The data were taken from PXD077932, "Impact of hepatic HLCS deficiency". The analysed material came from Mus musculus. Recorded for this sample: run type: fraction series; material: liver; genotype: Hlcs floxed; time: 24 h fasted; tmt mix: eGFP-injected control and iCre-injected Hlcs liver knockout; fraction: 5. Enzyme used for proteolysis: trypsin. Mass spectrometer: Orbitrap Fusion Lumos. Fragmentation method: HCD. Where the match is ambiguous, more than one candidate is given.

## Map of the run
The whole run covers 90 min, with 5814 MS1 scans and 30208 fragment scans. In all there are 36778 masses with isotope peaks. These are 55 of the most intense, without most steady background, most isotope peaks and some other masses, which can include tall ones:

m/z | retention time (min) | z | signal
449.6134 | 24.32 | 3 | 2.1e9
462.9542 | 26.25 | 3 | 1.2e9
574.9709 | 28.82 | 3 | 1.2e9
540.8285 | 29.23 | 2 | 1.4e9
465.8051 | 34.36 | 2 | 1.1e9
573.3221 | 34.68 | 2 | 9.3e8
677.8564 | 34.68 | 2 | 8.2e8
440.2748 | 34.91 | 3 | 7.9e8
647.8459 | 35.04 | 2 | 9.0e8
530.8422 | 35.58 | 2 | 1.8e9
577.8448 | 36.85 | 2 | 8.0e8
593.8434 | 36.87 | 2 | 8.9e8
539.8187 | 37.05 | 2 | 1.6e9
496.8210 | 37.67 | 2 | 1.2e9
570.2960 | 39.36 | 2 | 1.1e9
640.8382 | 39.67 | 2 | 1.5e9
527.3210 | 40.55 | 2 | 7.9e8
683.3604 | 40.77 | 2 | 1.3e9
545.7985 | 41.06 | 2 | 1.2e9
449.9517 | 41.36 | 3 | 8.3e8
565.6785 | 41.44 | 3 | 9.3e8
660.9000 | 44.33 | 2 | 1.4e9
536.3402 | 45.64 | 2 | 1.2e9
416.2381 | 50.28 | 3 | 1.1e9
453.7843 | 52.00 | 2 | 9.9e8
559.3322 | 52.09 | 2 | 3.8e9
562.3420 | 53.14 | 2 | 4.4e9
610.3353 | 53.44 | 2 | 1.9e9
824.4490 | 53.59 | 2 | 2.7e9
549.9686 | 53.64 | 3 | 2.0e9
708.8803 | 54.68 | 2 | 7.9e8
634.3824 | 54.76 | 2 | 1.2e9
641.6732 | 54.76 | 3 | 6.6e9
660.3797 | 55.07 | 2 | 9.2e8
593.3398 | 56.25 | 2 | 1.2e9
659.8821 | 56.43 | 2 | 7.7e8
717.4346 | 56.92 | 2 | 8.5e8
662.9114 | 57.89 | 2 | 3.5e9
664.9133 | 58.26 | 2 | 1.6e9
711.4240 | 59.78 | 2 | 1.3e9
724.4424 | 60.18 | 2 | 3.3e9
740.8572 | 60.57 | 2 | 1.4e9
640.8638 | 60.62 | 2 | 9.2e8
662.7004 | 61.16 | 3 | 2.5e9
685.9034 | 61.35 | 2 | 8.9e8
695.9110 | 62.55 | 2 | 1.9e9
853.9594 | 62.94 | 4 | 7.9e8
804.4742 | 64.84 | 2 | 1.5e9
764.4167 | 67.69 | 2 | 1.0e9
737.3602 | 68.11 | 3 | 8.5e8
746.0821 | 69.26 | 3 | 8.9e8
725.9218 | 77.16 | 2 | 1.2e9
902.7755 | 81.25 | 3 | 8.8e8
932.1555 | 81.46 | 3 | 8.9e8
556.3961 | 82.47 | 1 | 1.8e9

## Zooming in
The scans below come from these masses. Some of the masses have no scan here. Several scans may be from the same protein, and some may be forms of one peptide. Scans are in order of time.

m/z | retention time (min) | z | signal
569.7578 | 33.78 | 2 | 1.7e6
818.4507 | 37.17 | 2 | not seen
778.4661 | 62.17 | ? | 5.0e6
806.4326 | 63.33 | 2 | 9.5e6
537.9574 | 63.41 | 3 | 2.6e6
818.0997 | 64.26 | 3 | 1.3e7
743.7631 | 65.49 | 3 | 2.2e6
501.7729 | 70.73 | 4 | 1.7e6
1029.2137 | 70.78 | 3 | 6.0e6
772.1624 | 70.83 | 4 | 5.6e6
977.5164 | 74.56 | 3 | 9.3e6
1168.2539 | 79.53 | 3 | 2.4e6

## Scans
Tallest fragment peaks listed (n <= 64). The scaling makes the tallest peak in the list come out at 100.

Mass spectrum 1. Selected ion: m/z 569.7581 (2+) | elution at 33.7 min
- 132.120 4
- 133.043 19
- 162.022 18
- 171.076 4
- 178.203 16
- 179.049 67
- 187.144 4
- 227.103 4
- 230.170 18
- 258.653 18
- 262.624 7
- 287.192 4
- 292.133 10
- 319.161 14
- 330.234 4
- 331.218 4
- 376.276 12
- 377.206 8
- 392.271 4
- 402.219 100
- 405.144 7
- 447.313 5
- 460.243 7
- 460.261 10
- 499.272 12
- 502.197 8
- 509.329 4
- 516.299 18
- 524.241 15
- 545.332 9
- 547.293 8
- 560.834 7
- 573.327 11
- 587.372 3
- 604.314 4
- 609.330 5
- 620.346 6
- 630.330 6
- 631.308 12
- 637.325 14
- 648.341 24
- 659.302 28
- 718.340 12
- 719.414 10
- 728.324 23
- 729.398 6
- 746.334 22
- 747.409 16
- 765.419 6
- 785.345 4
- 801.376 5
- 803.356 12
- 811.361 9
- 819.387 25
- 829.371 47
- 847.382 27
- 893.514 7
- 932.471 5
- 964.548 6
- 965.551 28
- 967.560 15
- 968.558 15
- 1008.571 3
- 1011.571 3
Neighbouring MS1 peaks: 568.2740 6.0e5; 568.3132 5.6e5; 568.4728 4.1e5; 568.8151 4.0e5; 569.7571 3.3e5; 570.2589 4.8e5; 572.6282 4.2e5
Peptide candidates:
#1 [TMT6plex]-GDPC[Carbamidomethyl]STIC[Carbamidomethyl], 99%
From: Phospholipase B-like 1 (Plbd1, Q8VCI0)
Peak identities:
immonium C(cam): 133.043
y1: 179.049
intact tag: 230.170
b1: 287.192
y2: 292.133
b2: 402.219
b3: 499.272
a4: 631.308
b4: 659.302
a5: 718.340
b5-H2O: 728.324
b5: 746.334
a6: 819.387
b6-H2O: 829.371
b6: 847.382

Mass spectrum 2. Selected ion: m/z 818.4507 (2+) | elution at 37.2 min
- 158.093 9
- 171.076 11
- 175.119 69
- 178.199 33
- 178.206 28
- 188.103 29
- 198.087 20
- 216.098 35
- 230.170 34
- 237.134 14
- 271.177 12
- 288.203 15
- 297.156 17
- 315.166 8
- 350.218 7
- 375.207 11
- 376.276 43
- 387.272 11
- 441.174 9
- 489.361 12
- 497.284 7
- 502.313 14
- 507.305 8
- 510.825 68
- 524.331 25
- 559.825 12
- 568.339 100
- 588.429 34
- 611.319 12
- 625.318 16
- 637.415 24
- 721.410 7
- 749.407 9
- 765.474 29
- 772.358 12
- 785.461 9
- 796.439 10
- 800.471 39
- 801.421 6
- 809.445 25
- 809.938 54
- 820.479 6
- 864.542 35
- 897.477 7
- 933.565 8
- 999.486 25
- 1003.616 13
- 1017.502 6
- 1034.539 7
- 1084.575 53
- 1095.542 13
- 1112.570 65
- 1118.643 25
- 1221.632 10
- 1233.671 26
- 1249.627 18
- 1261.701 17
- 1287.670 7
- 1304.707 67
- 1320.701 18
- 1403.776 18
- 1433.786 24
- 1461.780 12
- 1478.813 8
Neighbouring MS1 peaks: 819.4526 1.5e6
Peptide candidates:
#1 NTVADDRVQLHVLR, 99%
From: N-fatty-acyl-amino acid synthase/hydrolase PM20D1 (Pm20d1, Q8C165)
Peak identities:
y1-NH3: 158.093
y1: 175.119
a2: 188.103
b2-H2O: 198.087
b2: 216.098
int. HV: 237.134
y2-NH3: 271.177
y2: 288.203
b3-H2O: 297.156
b3: 315.166
int. LHV: 350.218
y3: 387.272
y8-NH3^2+: 502.313
y4-NH3: 507.305
y8^2+: 510.825
y4: 524.331
y9-NH3^2+: 559.825
y9^2+: 568.339
b11^2+: 625.318
y5: 637.415
y6: 765.474
b7: 772.358
precursor-H2O^2+: 809.445
precursor-NH3^2+: 809.938
y7: 864.542
b9: 999.486
y8-NH3: 1003.616
a10: 1084.575
b10-NH3: 1095.542
b10: 1112.570
y9-NH3: 1118.643
a11: 1221.632
y10-NH3: 1233.671
b11: 1249.627
y11-NH3: 1304.707
y12-NH3: 1403.776
a13: 1433.786
b13: 1461.780

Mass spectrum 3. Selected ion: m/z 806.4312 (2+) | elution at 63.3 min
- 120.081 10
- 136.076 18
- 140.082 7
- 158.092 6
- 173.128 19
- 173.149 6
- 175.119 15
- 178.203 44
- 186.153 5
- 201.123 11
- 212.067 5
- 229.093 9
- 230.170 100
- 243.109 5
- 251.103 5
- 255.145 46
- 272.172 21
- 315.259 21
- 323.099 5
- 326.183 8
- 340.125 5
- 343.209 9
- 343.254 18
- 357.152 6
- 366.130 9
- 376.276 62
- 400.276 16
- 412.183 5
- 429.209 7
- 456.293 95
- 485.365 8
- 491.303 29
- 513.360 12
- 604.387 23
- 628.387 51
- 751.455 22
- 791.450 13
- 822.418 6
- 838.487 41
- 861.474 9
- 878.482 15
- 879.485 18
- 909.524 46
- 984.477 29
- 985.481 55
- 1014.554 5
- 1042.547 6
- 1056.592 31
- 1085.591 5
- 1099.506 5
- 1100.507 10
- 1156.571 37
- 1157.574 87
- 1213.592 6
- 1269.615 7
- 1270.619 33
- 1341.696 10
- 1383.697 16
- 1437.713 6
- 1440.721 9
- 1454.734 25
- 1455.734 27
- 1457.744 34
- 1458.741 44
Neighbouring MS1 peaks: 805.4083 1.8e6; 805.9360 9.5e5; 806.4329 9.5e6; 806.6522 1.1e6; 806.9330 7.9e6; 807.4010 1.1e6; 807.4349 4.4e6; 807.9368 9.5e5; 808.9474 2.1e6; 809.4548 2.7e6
Peptide candidates:
#1 [TMT6plex]-LGLDYSYDLAPR, 99%
From: Phospholipase B-like 1 (Plbd1, Q8VCI0)
Peak identities:
immonium Y: 136.076
y1-NH3: 158.092
y1: 175.119
intact tag: 230.170
y2-NH3: 255.145
y2: 272.172
a1: 315.259
y3-NH3: 326.183
y3: 343.209
b1: 343.254
int. DYS: 366.130
b2: 400.276
y4: 456.293
a3: 485.365
b3: 513.360
b4: 628.387
b5: 791.450
b6: 878.482
y8: 984.477
y9: 1099.506
b8: 1156.571
y11: 1269.615

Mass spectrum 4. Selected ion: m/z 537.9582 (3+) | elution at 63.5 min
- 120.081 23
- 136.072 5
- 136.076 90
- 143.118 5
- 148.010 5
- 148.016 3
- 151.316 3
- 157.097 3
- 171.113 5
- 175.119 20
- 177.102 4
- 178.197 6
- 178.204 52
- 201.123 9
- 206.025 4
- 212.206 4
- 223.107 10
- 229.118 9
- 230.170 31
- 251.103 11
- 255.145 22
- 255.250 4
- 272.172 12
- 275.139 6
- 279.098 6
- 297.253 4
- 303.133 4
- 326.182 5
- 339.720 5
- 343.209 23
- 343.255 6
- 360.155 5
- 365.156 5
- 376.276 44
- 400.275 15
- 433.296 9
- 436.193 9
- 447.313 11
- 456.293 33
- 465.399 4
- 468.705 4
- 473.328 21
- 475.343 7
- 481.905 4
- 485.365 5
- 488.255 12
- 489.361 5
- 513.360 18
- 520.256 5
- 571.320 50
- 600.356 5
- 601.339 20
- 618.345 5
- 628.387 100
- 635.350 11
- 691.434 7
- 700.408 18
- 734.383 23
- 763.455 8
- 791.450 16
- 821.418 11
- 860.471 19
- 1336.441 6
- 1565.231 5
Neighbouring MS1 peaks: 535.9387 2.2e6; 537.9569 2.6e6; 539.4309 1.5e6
Same neutral mass as scan 3, in a different charge state and at about the same time. Shared peaks include that scan's b2, b3, b4, b5, y1, y2, y3 and y4.
Peptide candidates:
#1 [TMT6plex]-LGLDYSYDLAPR, 99%
From: Phospholipase B-like 1 (Plbd1, Q8VCI0)
Peak identities:
immonium Y: 136.076
int. GL-CO: 143.118
int. GL: 171.113
y1: 175.119
int. LD-CO: 201.123
int. YS-CO: 223.107
int. LD: 229.118
intact tag: 230.170
int. YS: 251.103
y2-NH3: 255.145
y2: 272.172
int. DY: 279.098
y3-NH3: 326.182
y3: 343.209
b1: 343.255
b2: 400.275
y4: 456.293
a3: 485.365
b3: 513.360
y5: 571.320
b4: 628.387
y6: 734.383
a5: 763.455
b5: 791.450
y7: 821.418
b6-H2O: 860.471

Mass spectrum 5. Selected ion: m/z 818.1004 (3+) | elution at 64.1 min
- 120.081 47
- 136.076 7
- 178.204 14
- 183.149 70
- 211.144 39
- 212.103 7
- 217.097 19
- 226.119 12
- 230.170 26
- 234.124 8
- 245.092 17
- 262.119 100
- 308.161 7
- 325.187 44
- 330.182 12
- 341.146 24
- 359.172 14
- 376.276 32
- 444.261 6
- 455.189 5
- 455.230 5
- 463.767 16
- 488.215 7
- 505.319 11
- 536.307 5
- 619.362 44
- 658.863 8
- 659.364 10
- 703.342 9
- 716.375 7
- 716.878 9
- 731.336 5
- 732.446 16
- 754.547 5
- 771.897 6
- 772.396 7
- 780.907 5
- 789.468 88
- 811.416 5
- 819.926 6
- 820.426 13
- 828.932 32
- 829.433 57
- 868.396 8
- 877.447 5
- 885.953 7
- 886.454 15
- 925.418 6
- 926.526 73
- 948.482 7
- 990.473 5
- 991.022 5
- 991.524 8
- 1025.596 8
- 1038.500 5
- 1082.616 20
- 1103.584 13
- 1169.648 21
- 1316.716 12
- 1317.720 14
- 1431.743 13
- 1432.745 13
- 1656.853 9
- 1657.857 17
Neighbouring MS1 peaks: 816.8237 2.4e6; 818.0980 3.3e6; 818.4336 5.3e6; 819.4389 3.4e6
Peptide candidates:
#1 FNPLPLNPQDFSGVHGINEK[TMT6plex], 99%
From: N-fatty-acyl-amino acid synthase/hydrolase PM20D1 (Pm20d1, Q8C165)
Peak identities:
immonium F: 120.081
int. PL-CO: 183.149
int. PL: 211.144
int. NP: 212.103
int. PQ: 226.119
intact tag: 230.170
a2: 234.124
b2-NH3: 245.092
b2: 262.119
int. NPL: 325.187
int. PQD: 341.146
b3: 359.172
y1: 376.276
int. NPQD: 455.189
b4-NH3: 455.230
y6^2+: 463.767
int. PQDF: 488.215
y2: 505.319
y3: 619.362
y10^2+: 658.863
y10^2+ M+1: 659.364
y11^2+: 716.375
y11^2+ M+1: 716.878
y4: 732.446
y12-NH3^2+: 771.897
y12-NH3^2+ M+1: 772.396
y5: 789.468
y13-H2O^2+: 819.926
y13-NH3^2+: 820.426
y13^2+: 828.932
y13^2+ M+1: 829.433
y14-NH3^2+: 877.447
y14^2+: 885.953
y6: 926.526
y16^2+: 991.022
y16^2+ M+1: 991.524
y7: 1025.596
y8: 1082.616
y9: 1169.648
y10: 1316.716
y10 M+1: 1317.720
y11: 1431.743
y11 M+1: 1432.745
y13: 1656.853
y13 M+1: 1657.857

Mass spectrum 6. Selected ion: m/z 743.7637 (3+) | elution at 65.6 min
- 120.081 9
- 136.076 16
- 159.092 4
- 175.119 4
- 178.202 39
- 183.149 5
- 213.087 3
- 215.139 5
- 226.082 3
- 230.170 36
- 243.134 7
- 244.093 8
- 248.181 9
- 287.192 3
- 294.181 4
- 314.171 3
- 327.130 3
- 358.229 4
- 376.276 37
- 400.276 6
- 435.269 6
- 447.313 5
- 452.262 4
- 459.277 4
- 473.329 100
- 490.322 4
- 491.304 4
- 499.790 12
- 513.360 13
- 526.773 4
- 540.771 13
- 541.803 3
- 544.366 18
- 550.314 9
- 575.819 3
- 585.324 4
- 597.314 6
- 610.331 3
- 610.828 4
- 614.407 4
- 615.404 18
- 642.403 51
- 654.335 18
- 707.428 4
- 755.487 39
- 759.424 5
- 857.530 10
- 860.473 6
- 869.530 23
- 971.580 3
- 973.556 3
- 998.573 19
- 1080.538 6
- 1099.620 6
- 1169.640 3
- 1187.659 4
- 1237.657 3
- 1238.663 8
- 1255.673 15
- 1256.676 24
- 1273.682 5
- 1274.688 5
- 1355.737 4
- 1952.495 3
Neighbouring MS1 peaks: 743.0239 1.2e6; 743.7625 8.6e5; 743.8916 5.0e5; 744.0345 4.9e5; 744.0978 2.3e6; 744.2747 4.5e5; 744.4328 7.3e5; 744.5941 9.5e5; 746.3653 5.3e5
Peptide candidates:
#1 [TMT6plex]-GILEINETSSVLEAAPK[TMT6plex], 99%
From: Interferon-activable protein 211 (Ifi211, P0DOV1) (or a close relative)
Peak identities:
int. LE-CO: 215.139
int. NE-H2O: 226.082
intact tag: 230.170
int. LE: 243.134
int. NE: 244.093
b1: 287.192
int. LEA: 314.171
y1: 376.276
b2: 400.276
y2: 473.329
b3: 513.360
y3: 544.366
a4: 614.407
y4: 615.404
b4: 642.403
b5: 755.487
y6: 857.530
b6: 869.530
b7: 998.573
b8: 1099.620
b10-H2O: 1255.673
b10: 1273.682
b10 M+1: 1274.688
b11-NH3: 1355.737

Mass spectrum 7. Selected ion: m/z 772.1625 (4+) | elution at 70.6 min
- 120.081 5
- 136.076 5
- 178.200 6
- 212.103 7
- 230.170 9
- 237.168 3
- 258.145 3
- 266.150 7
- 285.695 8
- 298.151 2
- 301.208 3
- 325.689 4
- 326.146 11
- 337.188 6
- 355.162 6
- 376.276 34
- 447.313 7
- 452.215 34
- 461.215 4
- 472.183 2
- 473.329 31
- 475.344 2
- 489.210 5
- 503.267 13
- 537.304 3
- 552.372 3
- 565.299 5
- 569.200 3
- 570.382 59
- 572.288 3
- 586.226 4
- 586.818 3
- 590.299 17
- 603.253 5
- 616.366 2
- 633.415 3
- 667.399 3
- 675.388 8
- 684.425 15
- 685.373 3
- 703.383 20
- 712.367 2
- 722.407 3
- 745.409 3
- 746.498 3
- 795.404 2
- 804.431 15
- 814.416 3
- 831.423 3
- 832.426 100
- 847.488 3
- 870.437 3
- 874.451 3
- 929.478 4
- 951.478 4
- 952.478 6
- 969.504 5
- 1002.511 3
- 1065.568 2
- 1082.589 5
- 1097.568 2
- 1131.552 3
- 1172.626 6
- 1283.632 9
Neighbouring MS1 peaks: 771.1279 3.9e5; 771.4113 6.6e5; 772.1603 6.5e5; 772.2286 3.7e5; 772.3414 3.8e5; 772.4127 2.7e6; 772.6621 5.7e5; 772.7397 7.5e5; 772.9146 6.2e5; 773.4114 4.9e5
Peptide candidates:
#1 [TMT6plex]-ASDSLEPPAADLFTGVLPNNYNPPK[TMT6plex], 99%
From: Lysosomal alpha-mannosidase (Man2b1, O09159)
Peak identities:
immonium F: 120.081
immonium Y: 136.076
int. PN: 212.103
intact tag: 230.170
y2^2+: 237.168
int. TGV: 258.145
int. PPA: 266.150
y3^2+: 285.695
b1: 301.208
int. PNN: 326.146
int. PPAA: 337.188
int. PAAD: 355.162
y1: 376.276
int. PPAAD: 452.215
y2: 473.329
int. PNNY: 489.210
b3: 503.267
y3-H2O: 552.372
int. PPAADL: 565.299
y3: 570.382
b4-H2O: 572.288
y8^2+: 586.818
b4: 590.299
int. PNNYN: 603.253
y4-NH3: 667.399
a5: 675.388
y4: 684.425
b5-H2O: 685.373
b5: 703.383
a6: 804.431
b6-H2O: 814.416
b6: 832.426
y5: 847.488
b7: 929.478
b9: 1097.568
y8: 1172.626
b11: 1283.632

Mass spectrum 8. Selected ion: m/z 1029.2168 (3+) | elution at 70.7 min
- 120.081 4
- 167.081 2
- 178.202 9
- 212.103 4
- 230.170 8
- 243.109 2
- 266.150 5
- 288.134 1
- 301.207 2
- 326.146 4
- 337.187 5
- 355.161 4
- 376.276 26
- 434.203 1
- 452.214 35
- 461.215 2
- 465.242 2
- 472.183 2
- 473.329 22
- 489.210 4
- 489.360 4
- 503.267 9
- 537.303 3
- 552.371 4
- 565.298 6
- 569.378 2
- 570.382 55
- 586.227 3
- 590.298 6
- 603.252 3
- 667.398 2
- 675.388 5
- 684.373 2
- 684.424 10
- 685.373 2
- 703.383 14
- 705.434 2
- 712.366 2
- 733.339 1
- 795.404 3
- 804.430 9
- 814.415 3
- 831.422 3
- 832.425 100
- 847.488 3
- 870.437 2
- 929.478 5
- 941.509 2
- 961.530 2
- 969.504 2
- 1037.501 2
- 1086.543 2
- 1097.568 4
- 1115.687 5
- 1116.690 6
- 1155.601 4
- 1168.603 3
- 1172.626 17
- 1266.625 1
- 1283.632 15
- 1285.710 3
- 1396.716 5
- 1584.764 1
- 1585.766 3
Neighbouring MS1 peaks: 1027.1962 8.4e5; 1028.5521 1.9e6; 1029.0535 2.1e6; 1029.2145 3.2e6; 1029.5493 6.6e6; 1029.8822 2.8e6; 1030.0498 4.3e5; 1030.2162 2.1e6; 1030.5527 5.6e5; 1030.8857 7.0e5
The same neutral mass as scan 7, in a different charge state and at about the same time. The peaks in common include that scan's b9, b11, y1, y2, y3, y4, y5 and y8.
Peptide candidates:
#1 [TMT6plex]-ASDSLEPPAADLFTGVLPNNYNPPK[TMT6plex], 99%
From: Lysosomal alpha-mannosidase (Man2b1, O09159)
Peak identities:
immonium F: 120.081
int. PN: 212.103
intact tag: 230.170
int. PPA: 266.150
b1: 301.207
int. PNN: 326.146
int. PPAA: 337.187
int. PAAD: 355.161
y1: 376.276
int. PPAAD: 452.214
y2: 473.329
int. PNNY: 489.210
b3: 503.267
y3-H2O: 552.371
int. PPAADL: 565.298
y3: 570.382
b4: 590.298
int. PNNYN: 603.252
y4-NH3: 667.398
a5: 675.388
y10-NH3^2+: 684.373
y4: 684.424
b5-H2O: 685.373
b5: 703.383
a6: 804.430
b6-H2O: 814.415
b6: 832.425
y5: 847.488
b7: 929.478
y6: 961.530
b9: 1097.568
y8-NH3: 1155.601
b10: 1168.603
y8: 1172.626
b11: 1283.632
y9: 1285.710
b12: 1396.716

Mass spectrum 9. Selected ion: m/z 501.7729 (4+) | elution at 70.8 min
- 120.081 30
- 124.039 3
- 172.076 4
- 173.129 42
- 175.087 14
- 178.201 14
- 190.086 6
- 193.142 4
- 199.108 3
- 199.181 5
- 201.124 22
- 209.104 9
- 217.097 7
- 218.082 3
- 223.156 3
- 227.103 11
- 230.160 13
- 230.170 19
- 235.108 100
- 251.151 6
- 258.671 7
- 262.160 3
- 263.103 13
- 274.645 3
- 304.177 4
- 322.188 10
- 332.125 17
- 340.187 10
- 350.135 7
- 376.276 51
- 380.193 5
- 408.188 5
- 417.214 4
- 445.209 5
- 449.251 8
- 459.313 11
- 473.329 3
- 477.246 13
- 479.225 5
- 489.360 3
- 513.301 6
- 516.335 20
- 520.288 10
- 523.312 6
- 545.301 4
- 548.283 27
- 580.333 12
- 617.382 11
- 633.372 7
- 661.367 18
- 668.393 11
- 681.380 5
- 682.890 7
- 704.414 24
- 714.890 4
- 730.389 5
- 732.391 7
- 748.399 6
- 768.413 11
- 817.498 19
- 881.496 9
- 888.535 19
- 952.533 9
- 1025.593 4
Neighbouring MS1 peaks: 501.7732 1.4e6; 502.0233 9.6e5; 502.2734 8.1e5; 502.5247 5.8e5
Peptide candidates: no reliable match

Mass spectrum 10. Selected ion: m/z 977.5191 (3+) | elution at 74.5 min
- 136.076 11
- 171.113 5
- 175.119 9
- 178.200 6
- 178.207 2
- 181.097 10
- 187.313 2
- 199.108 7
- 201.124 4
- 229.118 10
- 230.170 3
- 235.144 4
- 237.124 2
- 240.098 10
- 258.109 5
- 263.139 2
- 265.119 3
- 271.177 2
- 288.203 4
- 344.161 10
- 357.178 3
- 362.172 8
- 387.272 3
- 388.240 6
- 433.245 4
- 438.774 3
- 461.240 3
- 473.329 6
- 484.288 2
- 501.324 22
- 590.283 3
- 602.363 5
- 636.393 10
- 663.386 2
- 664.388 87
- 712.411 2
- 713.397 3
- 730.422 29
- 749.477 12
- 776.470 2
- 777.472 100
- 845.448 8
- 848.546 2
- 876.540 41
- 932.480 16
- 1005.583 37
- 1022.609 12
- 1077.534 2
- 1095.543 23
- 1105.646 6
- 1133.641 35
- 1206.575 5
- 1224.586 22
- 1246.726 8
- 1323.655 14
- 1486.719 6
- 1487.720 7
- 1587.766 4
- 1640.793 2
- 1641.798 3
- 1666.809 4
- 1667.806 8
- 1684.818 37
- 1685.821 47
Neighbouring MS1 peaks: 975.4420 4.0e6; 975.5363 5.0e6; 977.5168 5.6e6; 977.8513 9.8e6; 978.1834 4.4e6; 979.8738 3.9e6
Peptide candidates:
#1 [TMT6plex]-GTLYIVEQIPTYVEYSDQTNVLR, 99%
From: Phospholipase B-like 1 (Plbd1, Q8VCI0)
Peak identities:
immonium Y: 136.076
int. PT-CO: 171.113
y1: 175.119
int. PT-H2O: 181.097
int. PT: 199.108
int. VE-CO: 201.124
int. VE: 229.118
intact tag: 230.170
int. YV-CO: 235.144
int. TY-CO: 237.124
int. EQ-H2O: 240.098
int. EQ: 258.109
int. YV: 263.139
int. TY: 265.119
y2-NH3: 271.177
y2: 288.203
int. PTY-H2O: 344.161
int. VEQ: 357.178
int. PTY: 362.172
y3: 387.272
b2: 388.240
int. PTYV: 461.240
a3: 473.329
y4-NH3: 484.288
b3: 501.324
int. PTYVE: 590.283
y5: 602.363
a4: 636.393
b4: 664.388
y6-H2O: 712.411
y6-NH3: 713.397
y6: 730.422
a5: 749.477
b5: 777.472
y7: 845.448
a6: 848.546
b6: 876.540
y8: 932.480
b7: 1005.583
y18^2+: 1077.534
y9: 1095.543
a8: 1105.646
b8: 1133.641
y10-H2O: 1206.575
y10: 1224.586
b9: 1246.726
y11: 1323.655
y12: 1486.719
y12 M+1: 1487.720
y13: 1587.766
y14-H2O: 1666.809
y14-NH3: 1667.806
y14: 1684.818
y14 M+1: 1685.821

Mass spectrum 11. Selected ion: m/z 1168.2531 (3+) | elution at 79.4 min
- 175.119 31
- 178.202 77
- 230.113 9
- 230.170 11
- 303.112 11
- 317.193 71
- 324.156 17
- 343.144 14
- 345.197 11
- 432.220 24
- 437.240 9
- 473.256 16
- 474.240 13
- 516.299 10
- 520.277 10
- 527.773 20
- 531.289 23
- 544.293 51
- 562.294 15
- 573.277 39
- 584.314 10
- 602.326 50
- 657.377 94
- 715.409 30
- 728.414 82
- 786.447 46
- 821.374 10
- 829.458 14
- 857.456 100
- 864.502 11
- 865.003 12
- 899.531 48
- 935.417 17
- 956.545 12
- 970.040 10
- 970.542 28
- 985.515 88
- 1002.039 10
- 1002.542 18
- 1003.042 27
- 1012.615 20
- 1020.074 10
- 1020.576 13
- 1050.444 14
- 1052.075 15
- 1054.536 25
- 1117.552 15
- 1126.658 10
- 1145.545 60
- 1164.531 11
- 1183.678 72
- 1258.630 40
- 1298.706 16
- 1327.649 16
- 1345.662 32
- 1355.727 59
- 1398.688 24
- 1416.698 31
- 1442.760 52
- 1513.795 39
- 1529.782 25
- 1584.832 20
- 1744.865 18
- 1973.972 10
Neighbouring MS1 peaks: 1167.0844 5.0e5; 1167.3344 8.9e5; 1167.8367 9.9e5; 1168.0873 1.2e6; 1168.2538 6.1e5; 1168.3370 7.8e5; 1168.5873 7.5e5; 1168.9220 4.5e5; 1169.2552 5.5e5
Peptide candidates:
#1 [TMT6plex]-DQALAEQC[Carbamidomethyl]LSALTQC[Carbamidomethyl]AASGDGNILALAVDAAR, 99%
From: Methylmalonyl-CoA mutase, mitochondrial (Mmut, P16332)
Peak identities:
y1: 175.119
int. TQ: 230.113
intact tag: 230.170
int. C[Carbamidomethyl]AA: 303.112
y3: 317.193
b1: 345.197
y4: 432.220
b2: 473.256
a3: 516.299
y5: 531.289
b3: 544.293
y6-H2O: 584.314
y6: 602.326
b4: 657.377
y7: 715.409
b5: 728.414
y8: 786.447
a6: 829.458
b6: 857.456
y9: 899.531
b7: 985.515
y10: 1012.615
a8: 1117.552
y11: 1126.658
b8: 1145.545
y12: 1183.678
b9: 1258.630
y13: 1298.706
b10-H2O: 1327.649
b10: 1345.662
y14: 1355.727
b11-H2O: 1398.688
b11: 1416.698
y15: 1442.760
y16: 1513.795
b12: 1529.782
y17: 1584.832
y18: 1744.865
y20: 1973.972

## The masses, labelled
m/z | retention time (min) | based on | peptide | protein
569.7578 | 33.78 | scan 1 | [TMT6plex]-GDPC[Carbamidomethyl]STIC[Carbamidomethyl] | Plbd1
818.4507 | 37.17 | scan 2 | NTVADDRVQLHVLR | Pm20d1
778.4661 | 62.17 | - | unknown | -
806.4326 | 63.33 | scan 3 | [TMT6plex]-LGLDYSYDLAPR | Plbd1
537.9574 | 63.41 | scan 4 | [TMT6plex]-LGLDYSYDLAPR | Plbd1
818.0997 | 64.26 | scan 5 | FNPLPLNPQDFSGVHGINEK[TMT6plex] | Pm20d1
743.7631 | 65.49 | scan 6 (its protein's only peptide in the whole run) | [TMT6plex]-GILEINETSSVLEAAPK[TMT6plex] | Ifi211 (or a close relative) (rests on one peptide)
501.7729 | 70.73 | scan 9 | unknown | -
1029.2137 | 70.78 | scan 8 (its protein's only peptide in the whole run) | [TMT6plex]-ASDSLEPPAADLFTGVLPNNYNPPK[TMT6plex] | Man2b1 (rests on one peptide)
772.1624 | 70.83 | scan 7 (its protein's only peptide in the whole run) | [TMT6plex]-ASDSLEPPAADLFTGVLPNNYNPPK[TMT6plex] | Man2b1 (rests on one peptide)
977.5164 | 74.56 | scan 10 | [TMT6plex]-GTLYIVEQIPTYVEYSDQTNVLR | Plbd1
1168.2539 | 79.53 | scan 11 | [TMT6plex]-DQALAEQC[Carbamidomethyl]LSALTQC[Carbamidomethyl]AASGDGNILALAVDAAR | Mmut

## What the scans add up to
- Scans 1, 3, 4 and 10: 3 peptides of Phospholipase B-like 1 (Plbd1, Q8VCI0). These scans cover residues 373-395, 423-434 and 468-475 of its 550 residues.
- Scans 2 and 5: 2 peptides of N-fatty-acyl-amino acid synthase/hydrolase PM20D1 (Pm20d1, Q8C165). These scans cover residues 380-393 and 451-470 of its 503 residues.